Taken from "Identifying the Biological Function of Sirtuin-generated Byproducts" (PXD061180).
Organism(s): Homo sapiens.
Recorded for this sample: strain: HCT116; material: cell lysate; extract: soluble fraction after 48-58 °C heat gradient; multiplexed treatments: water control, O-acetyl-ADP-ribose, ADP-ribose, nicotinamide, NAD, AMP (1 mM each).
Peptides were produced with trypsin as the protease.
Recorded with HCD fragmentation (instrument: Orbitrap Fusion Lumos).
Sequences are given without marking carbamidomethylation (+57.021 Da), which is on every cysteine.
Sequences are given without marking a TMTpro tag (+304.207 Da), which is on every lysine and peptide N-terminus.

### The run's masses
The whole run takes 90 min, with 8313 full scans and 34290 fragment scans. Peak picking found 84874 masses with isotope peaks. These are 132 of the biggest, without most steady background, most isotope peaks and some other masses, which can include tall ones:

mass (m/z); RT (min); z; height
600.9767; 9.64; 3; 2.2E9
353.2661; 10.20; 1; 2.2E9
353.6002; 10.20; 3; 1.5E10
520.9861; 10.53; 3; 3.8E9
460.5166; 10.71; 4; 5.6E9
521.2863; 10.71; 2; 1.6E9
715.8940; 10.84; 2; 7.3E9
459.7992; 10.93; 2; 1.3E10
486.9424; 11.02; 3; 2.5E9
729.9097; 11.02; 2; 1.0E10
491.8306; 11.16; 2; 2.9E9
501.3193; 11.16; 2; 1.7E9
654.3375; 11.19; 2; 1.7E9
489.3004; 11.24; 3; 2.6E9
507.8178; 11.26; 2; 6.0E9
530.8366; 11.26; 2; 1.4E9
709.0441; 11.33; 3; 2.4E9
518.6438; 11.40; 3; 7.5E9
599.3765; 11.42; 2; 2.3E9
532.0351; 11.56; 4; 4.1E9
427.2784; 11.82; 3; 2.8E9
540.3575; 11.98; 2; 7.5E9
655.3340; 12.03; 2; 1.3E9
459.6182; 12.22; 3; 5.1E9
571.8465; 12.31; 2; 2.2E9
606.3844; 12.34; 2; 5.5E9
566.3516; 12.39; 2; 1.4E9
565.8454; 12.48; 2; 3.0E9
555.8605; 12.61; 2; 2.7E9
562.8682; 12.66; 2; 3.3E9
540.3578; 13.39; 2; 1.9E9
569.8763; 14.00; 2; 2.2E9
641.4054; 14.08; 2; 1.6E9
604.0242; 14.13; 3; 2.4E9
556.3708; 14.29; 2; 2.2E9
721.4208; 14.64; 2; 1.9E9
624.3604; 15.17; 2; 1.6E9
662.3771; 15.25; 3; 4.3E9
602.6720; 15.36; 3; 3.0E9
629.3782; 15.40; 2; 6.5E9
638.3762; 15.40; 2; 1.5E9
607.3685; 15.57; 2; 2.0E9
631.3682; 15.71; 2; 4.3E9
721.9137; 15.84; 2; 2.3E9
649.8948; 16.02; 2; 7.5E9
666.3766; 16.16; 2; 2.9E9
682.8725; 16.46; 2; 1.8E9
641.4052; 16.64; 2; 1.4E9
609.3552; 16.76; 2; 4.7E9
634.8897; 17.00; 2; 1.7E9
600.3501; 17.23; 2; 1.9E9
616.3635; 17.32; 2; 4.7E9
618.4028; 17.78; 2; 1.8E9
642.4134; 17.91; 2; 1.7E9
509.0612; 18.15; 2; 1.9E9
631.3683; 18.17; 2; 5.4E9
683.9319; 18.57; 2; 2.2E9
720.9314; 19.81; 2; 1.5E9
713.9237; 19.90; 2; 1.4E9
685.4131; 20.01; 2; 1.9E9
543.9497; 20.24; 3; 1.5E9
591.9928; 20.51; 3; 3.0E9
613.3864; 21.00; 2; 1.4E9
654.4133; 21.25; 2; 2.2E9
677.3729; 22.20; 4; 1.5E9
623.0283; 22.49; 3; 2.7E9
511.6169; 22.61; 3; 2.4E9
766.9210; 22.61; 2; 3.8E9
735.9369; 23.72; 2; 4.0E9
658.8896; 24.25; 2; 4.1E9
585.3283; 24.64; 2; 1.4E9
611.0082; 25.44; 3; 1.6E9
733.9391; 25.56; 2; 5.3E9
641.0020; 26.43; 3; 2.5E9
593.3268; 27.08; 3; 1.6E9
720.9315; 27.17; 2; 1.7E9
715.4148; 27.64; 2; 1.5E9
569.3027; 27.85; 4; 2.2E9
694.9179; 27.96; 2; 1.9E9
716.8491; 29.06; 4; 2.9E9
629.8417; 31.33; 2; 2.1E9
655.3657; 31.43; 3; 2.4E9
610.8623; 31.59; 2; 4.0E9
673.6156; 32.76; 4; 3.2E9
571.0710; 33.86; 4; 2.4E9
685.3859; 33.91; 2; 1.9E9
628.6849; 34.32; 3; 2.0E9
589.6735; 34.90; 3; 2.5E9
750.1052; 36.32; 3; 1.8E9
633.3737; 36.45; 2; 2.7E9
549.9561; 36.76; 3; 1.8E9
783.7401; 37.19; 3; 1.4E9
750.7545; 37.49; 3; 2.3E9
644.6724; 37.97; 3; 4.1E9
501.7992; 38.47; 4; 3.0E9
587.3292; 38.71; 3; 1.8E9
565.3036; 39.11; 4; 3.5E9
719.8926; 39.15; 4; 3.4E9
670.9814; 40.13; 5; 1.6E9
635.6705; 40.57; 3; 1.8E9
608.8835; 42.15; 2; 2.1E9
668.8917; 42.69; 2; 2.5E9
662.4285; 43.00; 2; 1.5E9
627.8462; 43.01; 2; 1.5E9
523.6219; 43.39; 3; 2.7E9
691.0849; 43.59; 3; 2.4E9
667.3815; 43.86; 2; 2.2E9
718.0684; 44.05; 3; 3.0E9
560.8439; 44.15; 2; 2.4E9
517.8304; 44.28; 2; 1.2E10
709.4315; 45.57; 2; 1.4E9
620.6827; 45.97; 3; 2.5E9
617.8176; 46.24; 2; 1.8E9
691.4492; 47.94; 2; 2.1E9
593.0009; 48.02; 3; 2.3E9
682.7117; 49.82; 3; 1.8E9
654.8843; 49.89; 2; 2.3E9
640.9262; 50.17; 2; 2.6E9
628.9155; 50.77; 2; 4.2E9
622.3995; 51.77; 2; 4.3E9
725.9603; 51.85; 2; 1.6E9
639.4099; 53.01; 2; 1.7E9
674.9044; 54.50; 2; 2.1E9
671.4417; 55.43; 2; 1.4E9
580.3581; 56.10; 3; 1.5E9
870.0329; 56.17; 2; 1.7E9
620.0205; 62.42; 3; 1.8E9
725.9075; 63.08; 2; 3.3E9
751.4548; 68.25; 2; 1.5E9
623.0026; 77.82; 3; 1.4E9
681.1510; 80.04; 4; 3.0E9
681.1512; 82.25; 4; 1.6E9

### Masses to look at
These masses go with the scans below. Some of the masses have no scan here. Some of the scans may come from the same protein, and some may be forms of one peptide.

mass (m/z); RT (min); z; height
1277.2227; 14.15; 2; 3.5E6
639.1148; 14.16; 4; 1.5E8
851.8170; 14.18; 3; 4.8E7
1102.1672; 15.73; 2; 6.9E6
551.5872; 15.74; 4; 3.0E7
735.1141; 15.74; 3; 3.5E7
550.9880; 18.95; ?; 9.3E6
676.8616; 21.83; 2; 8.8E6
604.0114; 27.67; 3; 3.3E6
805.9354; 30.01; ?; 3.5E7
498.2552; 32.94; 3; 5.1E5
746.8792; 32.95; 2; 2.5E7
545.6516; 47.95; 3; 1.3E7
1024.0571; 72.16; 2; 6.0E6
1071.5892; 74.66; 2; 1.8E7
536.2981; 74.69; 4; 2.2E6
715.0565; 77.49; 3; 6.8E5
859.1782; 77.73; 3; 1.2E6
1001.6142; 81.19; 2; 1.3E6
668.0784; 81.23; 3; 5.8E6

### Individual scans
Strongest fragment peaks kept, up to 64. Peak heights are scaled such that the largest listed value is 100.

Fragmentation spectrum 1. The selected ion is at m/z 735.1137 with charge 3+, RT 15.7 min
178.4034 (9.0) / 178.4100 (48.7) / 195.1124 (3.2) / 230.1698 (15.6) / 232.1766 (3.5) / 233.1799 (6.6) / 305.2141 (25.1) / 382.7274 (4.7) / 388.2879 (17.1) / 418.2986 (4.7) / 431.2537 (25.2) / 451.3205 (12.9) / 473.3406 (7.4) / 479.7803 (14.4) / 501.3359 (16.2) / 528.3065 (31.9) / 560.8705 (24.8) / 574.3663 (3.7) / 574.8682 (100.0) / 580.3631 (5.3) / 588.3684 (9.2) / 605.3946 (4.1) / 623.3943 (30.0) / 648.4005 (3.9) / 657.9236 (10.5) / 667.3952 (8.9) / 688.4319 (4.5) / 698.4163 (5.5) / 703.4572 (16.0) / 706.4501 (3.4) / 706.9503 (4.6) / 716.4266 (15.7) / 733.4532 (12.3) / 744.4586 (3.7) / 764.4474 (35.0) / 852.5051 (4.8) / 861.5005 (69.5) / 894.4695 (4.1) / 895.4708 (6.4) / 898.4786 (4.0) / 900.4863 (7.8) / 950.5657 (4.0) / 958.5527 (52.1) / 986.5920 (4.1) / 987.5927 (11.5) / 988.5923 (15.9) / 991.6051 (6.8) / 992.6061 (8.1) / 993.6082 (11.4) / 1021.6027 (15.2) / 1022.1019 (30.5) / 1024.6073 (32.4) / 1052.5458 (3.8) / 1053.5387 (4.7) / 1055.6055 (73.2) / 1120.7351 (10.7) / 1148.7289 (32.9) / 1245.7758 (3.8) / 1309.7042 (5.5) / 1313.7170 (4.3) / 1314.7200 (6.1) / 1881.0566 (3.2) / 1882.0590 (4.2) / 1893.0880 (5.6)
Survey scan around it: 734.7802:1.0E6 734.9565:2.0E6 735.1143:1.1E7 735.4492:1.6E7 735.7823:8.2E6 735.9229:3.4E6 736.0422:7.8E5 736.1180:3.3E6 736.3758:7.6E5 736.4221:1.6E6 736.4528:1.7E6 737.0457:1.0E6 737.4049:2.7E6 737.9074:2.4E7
Top candidate: PVSQKPPPPSEK
Probability: 99%
Protein: BAG family molecular chaperone regulator 3 (BAG3, O95817)
Assigned peaks: 195.1124 (internal-PP) | 305.2141 (cleaved tag) | 382.7274 (y4^2+) | 431.2537 (y5^2+) | 451.3205 (y1) | 473.3406 (a2) | 479.7803 (y6^2+) | 501.3359 (b2) | 528.3065 (y7^2+) | 574.8682 (b5^2+) | 580.3631 (y2) | 588.3684 (b3) | 623.3943 (b6^2+) | 648.4005 (internal-SQK) | 667.3952 (y3) | 688.4319 (a4) | 698.4163 (b4-18) | 716.4266 (b4) | 744.4586 (y8^2+) | 764.4474 (y4) | 861.5005 (y5) | 958.5527 (y6) | 1055.6055 (y7) | 1120.7351 (a5) | 1148.7289 (b5) | 1245.7758 (b6)

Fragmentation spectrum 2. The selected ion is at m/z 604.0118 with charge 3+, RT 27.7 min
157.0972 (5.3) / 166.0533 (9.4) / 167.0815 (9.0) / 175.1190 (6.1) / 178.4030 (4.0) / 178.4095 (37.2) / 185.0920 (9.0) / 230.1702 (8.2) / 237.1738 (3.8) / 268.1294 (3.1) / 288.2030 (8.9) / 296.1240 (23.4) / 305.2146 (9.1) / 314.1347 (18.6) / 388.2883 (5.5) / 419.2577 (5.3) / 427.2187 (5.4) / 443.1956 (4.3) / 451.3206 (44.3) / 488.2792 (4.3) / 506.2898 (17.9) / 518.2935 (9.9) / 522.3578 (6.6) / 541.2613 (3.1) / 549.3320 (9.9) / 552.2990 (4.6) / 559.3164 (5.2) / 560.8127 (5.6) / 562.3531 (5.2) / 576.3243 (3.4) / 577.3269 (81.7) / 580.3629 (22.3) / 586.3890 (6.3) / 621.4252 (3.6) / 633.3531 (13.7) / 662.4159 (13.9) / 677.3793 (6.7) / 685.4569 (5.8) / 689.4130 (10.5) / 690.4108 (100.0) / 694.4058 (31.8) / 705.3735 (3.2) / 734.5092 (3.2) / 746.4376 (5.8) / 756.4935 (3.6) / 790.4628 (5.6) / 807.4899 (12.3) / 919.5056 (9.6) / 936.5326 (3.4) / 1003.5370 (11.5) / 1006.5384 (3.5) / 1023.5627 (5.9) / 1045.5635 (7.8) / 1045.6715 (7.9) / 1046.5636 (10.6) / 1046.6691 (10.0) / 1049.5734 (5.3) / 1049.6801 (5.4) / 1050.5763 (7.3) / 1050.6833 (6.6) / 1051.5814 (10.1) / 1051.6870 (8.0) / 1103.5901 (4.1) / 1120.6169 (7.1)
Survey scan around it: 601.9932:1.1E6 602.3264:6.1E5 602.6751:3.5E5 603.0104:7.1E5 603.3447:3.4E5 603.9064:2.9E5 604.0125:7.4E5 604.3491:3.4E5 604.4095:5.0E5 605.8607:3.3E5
Top candidate: NSAIPSELNEK
Probability: 99%
Protein: Optineurin (OPTN, Q96CV9)
Assigned peaks: 157.0972 (internal-PS-28) | 167.0815 (internal-PS-18) | 185.0920 (internal-PS) | 296.1240 (internal-PSE-18) | 305.2146 (cleaved tag) | 314.1347 (internal-PSE) | 419.2577 (b1) | 427.2187 (internal-IPSE) | 451.3206 (y1) | 488.2792 (b2-18) | 506.2898 (b2) | 541.2613 (internal-PSELN) | 549.3320 (a3) | 552.2990 (y7-17^2+) | 559.3164 (b3-18) | 560.8127 (y7^2+) | 562.3531 (y2-18) | 577.3269 (b3) | 580.3629 (y2) | 662.4159 (a4) | 677.3793 (y3-17) | 690.4108 (b4) | 694.4058 (y3) | 790.4628 (y4-17) | 807.4899 (y4) | 919.5056 (y5-17) | 936.5326 (y5) | 1003.5370 (b7) | 1006.5384 (y6-17) | 1023.5627 (y6) | 1103.5901 (y7-17) | 1120.6169 (y7)

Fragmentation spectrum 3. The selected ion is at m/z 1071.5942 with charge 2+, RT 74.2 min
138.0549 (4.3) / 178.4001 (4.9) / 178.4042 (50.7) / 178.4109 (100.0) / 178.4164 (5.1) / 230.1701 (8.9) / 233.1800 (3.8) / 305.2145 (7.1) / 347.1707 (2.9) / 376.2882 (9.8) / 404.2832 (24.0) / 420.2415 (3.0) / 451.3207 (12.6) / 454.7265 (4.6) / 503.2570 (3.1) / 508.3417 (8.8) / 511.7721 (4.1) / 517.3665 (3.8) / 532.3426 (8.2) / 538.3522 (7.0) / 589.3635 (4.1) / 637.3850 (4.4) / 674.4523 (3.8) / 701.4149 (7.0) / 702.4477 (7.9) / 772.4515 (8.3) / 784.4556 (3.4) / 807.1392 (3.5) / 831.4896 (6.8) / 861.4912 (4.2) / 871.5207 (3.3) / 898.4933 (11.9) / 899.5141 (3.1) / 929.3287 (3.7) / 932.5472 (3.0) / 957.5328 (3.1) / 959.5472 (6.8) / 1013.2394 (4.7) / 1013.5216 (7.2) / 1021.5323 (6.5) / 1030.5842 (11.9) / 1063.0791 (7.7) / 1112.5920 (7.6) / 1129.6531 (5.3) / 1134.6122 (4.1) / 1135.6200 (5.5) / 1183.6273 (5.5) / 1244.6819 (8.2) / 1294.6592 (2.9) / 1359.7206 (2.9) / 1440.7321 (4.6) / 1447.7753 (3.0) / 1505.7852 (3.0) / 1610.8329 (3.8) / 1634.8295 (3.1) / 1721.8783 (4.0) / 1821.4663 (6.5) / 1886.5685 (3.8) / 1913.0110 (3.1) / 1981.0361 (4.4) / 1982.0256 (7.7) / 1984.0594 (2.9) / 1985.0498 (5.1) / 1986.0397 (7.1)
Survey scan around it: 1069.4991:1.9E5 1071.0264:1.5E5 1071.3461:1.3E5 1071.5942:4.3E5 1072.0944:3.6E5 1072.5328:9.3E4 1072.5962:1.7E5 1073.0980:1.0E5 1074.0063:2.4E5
Top candidate: VQGLEQAVDNFEGK
Probability: 90%
Protein: BAG family molecular chaperone regulator 3 (BAG3, O95817)
Assigned peaks: 305.2145 (cleaved tag) | 376.2882 (a1) | 404.2832 (b1) | 451.3207 (y1) | 508.3417 (y2) | 532.3426 (b2) | 589.3635 (b3) | 637.3850 (y3) | 674.4523 (a4) | 702.4477 (b4) | 784.4556 (y4) | 831.4896 (b5) | 898.4933 (y5) | 959.5472 (b6) | 1013.5216 (y6) | 1030.5842 (b7) | 1063.0791 (parent-17^2+) | 1112.5920 (y7) | 1129.6531 (b8) | 1183.6273 (y8) | 1244.6819 (b9) | 1294.6592 (y9-17) | 1440.7321 (y10) | 1505.7852 (b11) | 1610.8329 (y12) | 1634.8295 (b12) | 1721.8783 (y13-17)

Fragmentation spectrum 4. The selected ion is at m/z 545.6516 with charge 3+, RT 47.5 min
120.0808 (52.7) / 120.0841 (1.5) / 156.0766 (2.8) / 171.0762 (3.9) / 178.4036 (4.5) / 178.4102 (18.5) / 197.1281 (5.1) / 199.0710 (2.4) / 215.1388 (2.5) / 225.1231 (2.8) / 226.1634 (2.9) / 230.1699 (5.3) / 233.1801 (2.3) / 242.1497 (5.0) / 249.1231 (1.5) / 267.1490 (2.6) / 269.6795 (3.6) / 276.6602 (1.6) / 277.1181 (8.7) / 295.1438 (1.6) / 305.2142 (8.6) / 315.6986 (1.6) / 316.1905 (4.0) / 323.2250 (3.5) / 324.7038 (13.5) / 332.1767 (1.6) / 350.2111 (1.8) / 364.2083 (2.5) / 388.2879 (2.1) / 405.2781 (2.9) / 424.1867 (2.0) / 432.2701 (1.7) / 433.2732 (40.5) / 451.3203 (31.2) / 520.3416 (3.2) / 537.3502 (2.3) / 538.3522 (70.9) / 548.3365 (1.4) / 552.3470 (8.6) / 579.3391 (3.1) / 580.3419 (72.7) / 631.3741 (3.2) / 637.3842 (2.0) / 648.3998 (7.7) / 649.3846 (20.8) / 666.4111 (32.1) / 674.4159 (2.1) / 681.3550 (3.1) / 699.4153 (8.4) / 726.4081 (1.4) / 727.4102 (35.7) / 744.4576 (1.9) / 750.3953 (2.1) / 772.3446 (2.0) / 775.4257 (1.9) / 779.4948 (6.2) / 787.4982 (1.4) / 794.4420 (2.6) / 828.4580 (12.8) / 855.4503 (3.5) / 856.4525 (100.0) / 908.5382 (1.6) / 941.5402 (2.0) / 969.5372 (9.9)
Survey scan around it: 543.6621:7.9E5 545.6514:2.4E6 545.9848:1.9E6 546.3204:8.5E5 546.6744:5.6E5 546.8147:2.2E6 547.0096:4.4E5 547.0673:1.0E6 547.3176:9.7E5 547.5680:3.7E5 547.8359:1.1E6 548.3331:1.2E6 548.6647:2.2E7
Top candidate: QFFEIQSK
Probability: 99%
Protein: Optineurin (OPTN, Q96CV9)
Assigned peaks: 120.0808 (imm(F)) | 226.1634 (y1^2+) | 242.1497 (internal-IQ) | 249.1231 (internal-FE-28) | 267.1490 (internal-FF-28) | 269.6795 (y2^2+) | 277.1181 (internal-FE) | 295.1438 (internal-FF) | 305.2142 (cleaved tag) | 324.7038 (y3-18^2+) | 405.2781 (a1) | 424.1867 (internal-FFE) | 433.2732 (b1) | 451.3203 (y1) | 520.3416 (y2-18) | 538.3522 (y2) | 552.3470 (a2) | 580.3419 (b2) | 648.3998 (y3-18) | 649.3846 (y3-17) | 666.4111 (y3) | 699.4153 (a3) | 727.4102 (b3) | 779.4948 (y4) | 828.4580 (a4) | 856.4525 (b4) | 908.5382 (y5) | 941.5402 (a5) | 969.5372 (b5)

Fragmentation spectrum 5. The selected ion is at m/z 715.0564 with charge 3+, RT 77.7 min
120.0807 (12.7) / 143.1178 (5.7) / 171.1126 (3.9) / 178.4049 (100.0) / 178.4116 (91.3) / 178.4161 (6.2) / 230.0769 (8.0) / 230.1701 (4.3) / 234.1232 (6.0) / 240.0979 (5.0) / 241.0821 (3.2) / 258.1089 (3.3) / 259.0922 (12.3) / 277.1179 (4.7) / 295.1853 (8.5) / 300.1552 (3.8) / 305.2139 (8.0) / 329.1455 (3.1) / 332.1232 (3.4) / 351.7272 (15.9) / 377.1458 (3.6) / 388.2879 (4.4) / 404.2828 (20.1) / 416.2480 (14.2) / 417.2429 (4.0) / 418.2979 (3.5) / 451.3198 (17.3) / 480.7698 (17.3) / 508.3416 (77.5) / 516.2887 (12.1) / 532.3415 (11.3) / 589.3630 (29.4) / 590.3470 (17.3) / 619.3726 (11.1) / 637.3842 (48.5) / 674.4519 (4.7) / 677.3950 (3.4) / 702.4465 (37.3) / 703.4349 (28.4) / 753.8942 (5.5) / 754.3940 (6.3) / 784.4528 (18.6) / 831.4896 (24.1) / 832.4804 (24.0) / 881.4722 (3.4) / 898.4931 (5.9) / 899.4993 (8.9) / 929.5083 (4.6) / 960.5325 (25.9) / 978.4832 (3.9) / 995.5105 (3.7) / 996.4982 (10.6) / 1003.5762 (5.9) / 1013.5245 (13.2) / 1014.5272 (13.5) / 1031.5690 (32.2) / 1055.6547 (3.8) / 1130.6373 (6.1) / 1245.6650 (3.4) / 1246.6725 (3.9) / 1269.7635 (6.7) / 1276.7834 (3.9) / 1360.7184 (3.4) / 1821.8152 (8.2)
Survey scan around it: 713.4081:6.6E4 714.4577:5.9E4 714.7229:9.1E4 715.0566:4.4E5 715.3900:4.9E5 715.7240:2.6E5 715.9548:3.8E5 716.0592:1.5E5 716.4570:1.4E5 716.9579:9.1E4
Compared with scan 3, the neutral mass is about 0.97 Da heavier. Shared peaks include scan 3's b4, b5, y1, y2, y3, y4, y5 and y6. Shifted by that mass: that scan's b6 to 960.5325, b7 to 1031.5690, b8 to 1130.6373, b9 to 1245.6650.
Top candidate: VQGLEQ(+0.98)AVDNFEGK
Probability: 99%
Protein: BAG family molecular chaperone regulator 3 (BAG3, O95817)
Assigned peaks: 120.0807 (imm(F)) | 143.1178 (internal-GL-28) | 171.1126 (internal-GL) | 230.0769 (internal-DN) | 241.0821 (internal-EQ(+0.98)-18) | 259.0922 (internal-EQ(+0.98)) | 277.1179 (internal-FE) | 300.1552 (internal-GLE) | 305.2139 (cleaved tag) | 329.1455 (internal-VDN) | 377.1458 (internal-DNF) | 404.2828 (b1) | 451.3198 (y1) | 508.3416 (y2) | 532.3415 (b2) | 589.3630 (b3) | 619.3726 (y3-18) | 637.3842 (y3) | 674.4519 (a4) | 702.4465 (b4) | 784.4528 (y4) | 831.4896 (b5) | 881.4722 (y5-17) | 898.4931 (y5) | 960.5325 (b6) | 995.5105 (y6-18) | 996.4982 (y6-17) | 1003.5762 (a7) | 1013.5245 (y6) | 1014.5272 (y6 isotope) | 1031.5690 (b7) | 1130.6373 (b8) | 1245.6650 (b9) | 1246.6725 (b9 isotope)

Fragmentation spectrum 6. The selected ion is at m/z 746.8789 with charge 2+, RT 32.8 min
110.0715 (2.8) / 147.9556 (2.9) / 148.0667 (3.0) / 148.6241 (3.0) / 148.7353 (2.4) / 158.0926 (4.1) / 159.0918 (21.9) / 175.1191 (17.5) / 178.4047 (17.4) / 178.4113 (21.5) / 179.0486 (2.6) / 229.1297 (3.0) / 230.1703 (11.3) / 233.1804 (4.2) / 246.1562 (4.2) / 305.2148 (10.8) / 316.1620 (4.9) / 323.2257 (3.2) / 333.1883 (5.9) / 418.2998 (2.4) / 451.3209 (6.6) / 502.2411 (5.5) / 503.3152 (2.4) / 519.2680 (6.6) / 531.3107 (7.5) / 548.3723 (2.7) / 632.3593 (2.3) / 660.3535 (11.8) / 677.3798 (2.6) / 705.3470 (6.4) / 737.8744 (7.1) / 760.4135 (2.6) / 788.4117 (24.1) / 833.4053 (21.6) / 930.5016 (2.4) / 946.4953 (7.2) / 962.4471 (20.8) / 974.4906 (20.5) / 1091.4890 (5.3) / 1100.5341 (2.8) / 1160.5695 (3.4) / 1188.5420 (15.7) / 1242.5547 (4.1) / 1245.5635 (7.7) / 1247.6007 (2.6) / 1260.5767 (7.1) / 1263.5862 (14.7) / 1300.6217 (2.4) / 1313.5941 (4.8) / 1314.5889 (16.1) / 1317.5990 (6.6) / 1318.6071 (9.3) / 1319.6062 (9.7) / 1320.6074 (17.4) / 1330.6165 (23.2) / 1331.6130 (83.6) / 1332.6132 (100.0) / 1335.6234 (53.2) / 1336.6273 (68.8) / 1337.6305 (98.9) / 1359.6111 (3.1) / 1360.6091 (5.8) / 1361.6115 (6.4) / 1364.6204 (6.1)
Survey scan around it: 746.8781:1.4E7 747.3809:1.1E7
Top candidate: PEEQWWSAR
Probability: 99%
Protein: Crk-like protein (CRKL, P46109)
Assigned peaks: 158.0926 (y1-17) | 159.0918 (imm(W)) | 175.1191 (y1) | 229.1297 (y2-17) | 246.1562 (y2) | 305.2148 (cleaved tag) | 316.1620 (y3-17) | 333.1883 (y3) | 502.2411 (y4-17) | 503.3152 (a2) | 519.2680 (y4) | 531.3107 (b2) | 632.3593 (a3) | 660.3535 (b3) | 705.3470 (y5) | 737.8744 (parent-18^2+) | 760.4135 (a4) | 788.4117 (b4) | 833.4053 (y6) | 946.4953 (a5) | 962.4471 (y7) | 974.4906 (b5) | 1091.4890 (y8) | 1160.5695 (b6) | 1247.6007 (b7) | 1300.6217 (b8-18)

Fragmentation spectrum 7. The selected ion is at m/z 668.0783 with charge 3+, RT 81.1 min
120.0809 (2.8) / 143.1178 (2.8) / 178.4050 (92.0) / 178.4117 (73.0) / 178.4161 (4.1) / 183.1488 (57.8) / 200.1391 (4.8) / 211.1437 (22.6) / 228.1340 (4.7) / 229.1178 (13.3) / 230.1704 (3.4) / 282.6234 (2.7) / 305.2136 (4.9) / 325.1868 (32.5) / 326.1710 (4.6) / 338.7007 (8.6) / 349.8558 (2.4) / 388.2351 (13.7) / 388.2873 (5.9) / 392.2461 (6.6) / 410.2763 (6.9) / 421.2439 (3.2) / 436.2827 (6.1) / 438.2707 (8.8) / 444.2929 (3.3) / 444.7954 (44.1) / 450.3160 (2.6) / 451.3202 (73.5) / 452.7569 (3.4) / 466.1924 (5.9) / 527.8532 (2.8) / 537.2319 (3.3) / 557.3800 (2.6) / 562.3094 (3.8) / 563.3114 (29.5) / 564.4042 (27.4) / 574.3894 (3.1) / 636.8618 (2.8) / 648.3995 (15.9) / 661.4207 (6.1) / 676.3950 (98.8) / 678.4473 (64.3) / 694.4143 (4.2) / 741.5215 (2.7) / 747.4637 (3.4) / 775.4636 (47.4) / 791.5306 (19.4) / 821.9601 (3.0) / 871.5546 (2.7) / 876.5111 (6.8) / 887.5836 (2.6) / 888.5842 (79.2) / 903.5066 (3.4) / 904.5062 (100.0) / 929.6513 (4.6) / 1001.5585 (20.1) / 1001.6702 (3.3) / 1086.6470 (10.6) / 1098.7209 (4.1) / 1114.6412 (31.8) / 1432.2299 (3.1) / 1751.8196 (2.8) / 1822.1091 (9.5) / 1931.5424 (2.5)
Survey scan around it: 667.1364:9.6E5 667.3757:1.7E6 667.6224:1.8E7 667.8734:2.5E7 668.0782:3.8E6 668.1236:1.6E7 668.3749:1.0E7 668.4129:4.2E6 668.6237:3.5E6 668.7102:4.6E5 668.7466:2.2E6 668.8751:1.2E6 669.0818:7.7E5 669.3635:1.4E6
Top candidate: SGGGIVEPIPLNIK
Probability: 99%
Protein: G patch domain-containing protein 11 (GPATCH11, Q8N954)
Assigned peaks: 183.1488 (internal-PI-28) | 200.1391 (internal-LN-28) | 211.1437 (internal-PI) | 228.1340 (internal-LN) | 229.1178 (internal-VE) | 305.2136 (cleaved tag) | 325.1868 (internal-PLN) | 326.1710 (internal-VEP) | 392.2461 (b1) | 436.2827 (y5-17^2+) | 438.2707 (internal-IPLN) | 444.7954 (y5^2+) | 451.3202 (y1) | 563.3114 (b4) | 564.4042 (y2) | 648.3995 (a5) | 661.4207 (y3-17) | 676.3950 (b5) | 678.4473 (y3) | 747.4637 (a6) | 775.4636 (b6) | 791.5306 (y4) | 871.5546 (y5-17) | 876.5111 (a7) | 888.5842 (y5) | 904.5062 (b7) | 1001.5585 (b8) | 1001.6702 (y6) | 1086.6470 (a9) | 1098.7209 (y7) | 1114.6412 (b9)

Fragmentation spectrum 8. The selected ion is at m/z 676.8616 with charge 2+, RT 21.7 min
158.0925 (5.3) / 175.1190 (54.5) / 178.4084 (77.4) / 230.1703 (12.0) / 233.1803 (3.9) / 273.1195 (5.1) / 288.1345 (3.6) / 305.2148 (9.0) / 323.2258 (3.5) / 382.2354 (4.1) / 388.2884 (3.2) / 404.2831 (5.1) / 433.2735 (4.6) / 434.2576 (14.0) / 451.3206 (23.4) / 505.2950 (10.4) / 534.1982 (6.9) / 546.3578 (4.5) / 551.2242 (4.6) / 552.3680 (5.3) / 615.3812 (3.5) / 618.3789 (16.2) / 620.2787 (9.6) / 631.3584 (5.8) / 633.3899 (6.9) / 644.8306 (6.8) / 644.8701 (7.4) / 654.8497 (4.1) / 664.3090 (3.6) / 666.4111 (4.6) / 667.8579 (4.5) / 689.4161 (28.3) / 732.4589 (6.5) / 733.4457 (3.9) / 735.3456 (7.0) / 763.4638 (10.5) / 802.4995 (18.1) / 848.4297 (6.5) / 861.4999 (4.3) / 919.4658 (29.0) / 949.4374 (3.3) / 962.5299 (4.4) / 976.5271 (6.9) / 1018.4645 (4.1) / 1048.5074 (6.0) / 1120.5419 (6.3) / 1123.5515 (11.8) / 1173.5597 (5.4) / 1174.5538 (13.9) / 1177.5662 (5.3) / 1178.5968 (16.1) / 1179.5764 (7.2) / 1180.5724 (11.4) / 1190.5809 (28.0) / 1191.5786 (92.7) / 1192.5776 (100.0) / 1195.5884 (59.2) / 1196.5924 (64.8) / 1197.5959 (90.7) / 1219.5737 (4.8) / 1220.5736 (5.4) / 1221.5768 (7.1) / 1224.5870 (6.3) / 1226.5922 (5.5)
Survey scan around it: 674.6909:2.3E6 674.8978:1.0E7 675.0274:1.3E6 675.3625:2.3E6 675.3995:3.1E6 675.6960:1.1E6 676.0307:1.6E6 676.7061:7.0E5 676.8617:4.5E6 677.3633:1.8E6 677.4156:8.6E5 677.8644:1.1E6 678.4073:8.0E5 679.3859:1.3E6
Top candidate: EALALCTDR
Probability: 99%
Protein: Triacylglycerol hydrolase DDHD2 (DDHD2, O94830)
Assigned peaks: 158.0925 (y1-17) | 175.1190 (y1) | 273.1195 (y2-17) | 305.2148 (cleaved tag) | 434.2576 (b1) | 505.2950 (b2) | 534.1982 (y4-17) | 551.2242 (y4) | 618.3789 (b3) | 664.3090 (y5) | 667.8579 (parent-18^2+) | 689.4161 (b4) | 735.3456 (y6) | 802.4995 (b5) | 848.4297 (y7) | 919.4658 (y8) | 962.5299 (b6) | 1178.5968 (b8)

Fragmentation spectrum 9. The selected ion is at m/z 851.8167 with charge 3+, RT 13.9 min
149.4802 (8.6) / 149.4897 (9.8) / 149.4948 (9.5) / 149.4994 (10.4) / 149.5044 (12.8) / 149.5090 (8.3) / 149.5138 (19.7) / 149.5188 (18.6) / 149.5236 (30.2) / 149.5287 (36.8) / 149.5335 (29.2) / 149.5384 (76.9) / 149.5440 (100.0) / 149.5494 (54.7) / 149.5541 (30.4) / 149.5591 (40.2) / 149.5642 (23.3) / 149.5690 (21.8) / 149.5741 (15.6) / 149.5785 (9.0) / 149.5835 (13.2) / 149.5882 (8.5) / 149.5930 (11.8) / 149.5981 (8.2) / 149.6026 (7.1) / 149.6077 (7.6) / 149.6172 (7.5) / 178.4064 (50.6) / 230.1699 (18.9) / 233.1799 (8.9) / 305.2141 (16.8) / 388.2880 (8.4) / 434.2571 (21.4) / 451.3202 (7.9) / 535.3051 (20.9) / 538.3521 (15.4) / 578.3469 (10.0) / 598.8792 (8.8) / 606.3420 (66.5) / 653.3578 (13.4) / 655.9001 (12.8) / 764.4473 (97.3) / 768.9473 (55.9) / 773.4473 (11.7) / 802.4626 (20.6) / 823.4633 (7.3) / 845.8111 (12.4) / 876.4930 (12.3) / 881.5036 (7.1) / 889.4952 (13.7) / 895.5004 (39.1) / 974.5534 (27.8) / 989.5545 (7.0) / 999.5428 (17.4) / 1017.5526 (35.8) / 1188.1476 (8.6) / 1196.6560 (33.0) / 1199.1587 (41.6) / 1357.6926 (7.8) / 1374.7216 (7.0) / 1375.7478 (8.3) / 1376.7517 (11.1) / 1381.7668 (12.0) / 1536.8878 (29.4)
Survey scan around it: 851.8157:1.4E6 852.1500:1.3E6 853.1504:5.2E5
Top candidate: ETAPVSQPENKPESK
Probability: 99%
Protein: BAG family molecular chaperone regulator 3 (BAG3, O95817)
Assigned peaks: 305.2141 (cleaved tag) | 434.2571 (b1) | 451.3202 (y1) | 535.3051 (b2) | 538.3521 (y2) | 578.3469 (a3) | 598.8792 (y5^2+) | 606.3420 (b3) | 655.9001 (y6^2+) | 764.4473 (y4) | 768.9473 (y8^2+) | 773.4473 (internal-PENK) | 802.4626 (b5) | 845.8111 (parent-18^3+) | 876.4930 (y10^2+) | 889.4952 (b6) | 895.5004 (b11^2+) | 974.5534 (y12^2+) | 989.5545 (a7) | 999.5428 (b7-18) | 1017.5526 (b7) | 1357.6926 (b10) | 1536.8878 (y8)

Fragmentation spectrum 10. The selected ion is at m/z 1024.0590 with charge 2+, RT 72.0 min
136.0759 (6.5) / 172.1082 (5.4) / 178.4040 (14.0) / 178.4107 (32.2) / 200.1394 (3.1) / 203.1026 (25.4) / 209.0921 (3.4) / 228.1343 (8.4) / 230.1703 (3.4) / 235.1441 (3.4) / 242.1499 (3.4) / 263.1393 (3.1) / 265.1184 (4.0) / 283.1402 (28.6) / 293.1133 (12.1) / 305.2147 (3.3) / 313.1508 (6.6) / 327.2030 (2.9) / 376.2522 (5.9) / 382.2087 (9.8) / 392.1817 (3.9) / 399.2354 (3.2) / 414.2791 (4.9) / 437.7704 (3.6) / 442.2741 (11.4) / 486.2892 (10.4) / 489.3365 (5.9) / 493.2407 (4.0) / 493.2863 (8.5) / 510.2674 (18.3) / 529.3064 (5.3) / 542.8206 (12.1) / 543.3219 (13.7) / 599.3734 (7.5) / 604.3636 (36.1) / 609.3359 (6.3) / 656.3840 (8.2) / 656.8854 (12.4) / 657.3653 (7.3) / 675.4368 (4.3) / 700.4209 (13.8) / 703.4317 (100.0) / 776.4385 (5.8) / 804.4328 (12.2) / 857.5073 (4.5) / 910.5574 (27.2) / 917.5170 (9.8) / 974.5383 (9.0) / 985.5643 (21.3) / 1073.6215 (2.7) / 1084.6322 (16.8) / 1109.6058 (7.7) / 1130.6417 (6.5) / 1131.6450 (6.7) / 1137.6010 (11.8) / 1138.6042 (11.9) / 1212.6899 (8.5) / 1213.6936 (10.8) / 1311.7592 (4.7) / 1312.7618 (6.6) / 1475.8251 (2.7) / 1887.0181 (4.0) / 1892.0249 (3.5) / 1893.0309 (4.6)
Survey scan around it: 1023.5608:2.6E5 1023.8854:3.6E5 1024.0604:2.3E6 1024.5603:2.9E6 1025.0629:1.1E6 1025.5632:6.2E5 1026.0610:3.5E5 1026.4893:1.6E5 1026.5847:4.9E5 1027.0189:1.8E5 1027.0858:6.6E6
Top candidate: AIDVPGQVQVYELQPS
Probability: 99%
Protein: BAG family molecular chaperone regulator 3 (BAG3, O95817)
Assigned peaks: 136.0759 (imm(Y)) | 203.1026 (y2) | 283.1402 (internal-PGQ) | 305.2147 (cleaved tag) | 313.1508 (y3-18) | 327.2030 (internal-VQV) | 376.2522 (b1) | 382.2087 (internal-VPGQ) | 392.1817 (internal-VYE) | 489.3365 (b2) | 510.2674 (internal-PGQVQ) | 604.3636 (b3) | 609.3359 (internal-PGQVQV) | 675.4368 (a4) | 703.4317 (b4) | 857.5073 (b6) | 985.5643 (b7) | 1084.6322 (b8) | 1212.6899 (b9) | 1213.6936 (b9 isotope) | 1311.7592 (b10) | 1312.7618 (b10 isotope)

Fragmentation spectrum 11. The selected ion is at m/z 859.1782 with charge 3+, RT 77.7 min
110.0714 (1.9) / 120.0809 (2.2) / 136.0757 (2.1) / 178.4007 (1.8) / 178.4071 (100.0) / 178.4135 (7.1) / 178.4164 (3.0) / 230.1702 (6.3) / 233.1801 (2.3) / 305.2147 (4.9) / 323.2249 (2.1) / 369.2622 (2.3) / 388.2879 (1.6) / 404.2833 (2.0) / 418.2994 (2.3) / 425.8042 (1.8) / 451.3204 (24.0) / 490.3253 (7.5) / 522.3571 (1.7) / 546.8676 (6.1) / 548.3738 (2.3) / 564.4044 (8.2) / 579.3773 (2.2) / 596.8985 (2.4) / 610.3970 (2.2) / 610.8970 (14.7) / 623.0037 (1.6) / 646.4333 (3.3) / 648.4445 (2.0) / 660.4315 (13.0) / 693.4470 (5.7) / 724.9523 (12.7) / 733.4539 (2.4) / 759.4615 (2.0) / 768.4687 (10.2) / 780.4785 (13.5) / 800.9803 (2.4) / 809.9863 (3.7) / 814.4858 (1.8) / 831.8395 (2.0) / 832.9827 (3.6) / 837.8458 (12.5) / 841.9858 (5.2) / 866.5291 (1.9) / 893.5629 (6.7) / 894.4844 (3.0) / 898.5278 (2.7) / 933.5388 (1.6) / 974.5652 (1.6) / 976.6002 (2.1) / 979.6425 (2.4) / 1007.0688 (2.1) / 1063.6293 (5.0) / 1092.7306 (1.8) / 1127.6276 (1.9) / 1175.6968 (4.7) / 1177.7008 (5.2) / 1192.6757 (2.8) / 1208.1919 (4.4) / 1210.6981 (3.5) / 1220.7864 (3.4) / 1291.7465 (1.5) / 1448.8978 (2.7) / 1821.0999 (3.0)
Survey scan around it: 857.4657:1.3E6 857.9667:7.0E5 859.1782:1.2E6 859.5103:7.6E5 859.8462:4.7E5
Top candidate: KLELQVESM(+15.99)LSEIK
Probability: 99%
Protein: Optineurin (OPTN, Q96CV9)
Assigned peaks: 305.2147 (cleaved tag) | 369.2622 (b1^2+) | 425.8042 (b2^2+) | 451.3204 (y1) | 490.3253 (b3^2+) | 546.8676 (b4^2+) | 564.4044 (y2) | 610.8970 (b5^2+) | 660.4315 (b6^2+) | 693.4470 (y3) | 724.9523 (b7^2+) | 759.4615 (b8-18^2+) | 768.4687 (b8^2+) | 780.4785 (y4) | 832.9827 (b9-18^2+) | 837.8458 (parent-64^3+) | 841.9858 (b9^2+) | 893.5629 (y5) | 898.5278 (b10^2+) | 933.5388 (b11-17^2+) | 976.6002 (y6-64) | 979.6425 (b3) | 1063.6293 (y7-64) | 1092.7306 (b4) | 1127.6276 (y7) | 1192.6757 (y8-64) | 1220.7864 (b5) | 1291.7465 (y9-64) | 1448.8978 (b7)

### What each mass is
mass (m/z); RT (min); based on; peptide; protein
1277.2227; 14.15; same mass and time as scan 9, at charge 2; ETAPVSQPENKPESK; BAG3
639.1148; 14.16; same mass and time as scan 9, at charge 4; ETAPVSQPENKPESK; BAG3
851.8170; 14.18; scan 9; ETAPVSQPENKPESK; BAG3
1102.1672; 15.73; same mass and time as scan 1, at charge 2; PVSQKPPPPSEK; BAG3
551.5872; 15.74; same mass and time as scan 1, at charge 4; PVSQKPPPPSEK; BAG3
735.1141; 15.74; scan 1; PVSQKPPPPSEK; BAG3
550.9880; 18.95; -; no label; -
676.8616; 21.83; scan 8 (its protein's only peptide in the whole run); EALALCTDR; DDHD2 (rests on one peptide)
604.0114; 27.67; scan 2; NSAIPSELNEK; OPTN
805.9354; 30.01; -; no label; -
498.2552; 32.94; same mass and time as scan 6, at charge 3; PEEQWWSAR; CRKL
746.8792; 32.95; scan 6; PEEQWWSAR; CRKL
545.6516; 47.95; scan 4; QFFEIQSK; OPTN
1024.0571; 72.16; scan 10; AIDVPGQVQVYELQPS; BAG3
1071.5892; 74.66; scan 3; VQGLEQAVDNFEGK; BAG3
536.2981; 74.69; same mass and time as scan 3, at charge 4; VQGLEQAVDNFEGK; BAG3
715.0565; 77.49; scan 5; VQGLEQ(+0.98)AVDNFEGK; BAG3
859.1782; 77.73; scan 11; KLELQVESM(+15.99)LSEIK; OPTN
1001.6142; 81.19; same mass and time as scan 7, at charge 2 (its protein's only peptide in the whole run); SGGGIVEPIPLNIK; GPATCH11 (rests on one peptide)
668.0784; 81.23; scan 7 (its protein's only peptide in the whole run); SGGGIVEPIPLNIK; GPATCH11 (rests on one peptide)

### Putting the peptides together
- Scans 1, 3, 5, 9 and 10: 4 peptides of BAG family molecular chaperone regulator 3 (BAG3, O95817). These scans cover residues 310-324, 350-361, 432-445 and 498-513 of its 575 residues.
- Scans 2, 4 and 11: 3 peptides of Optineurin (OPTN, Q96CV9). These scans cover residues 84-91, 341-351 and 360-373 of its 577 residues.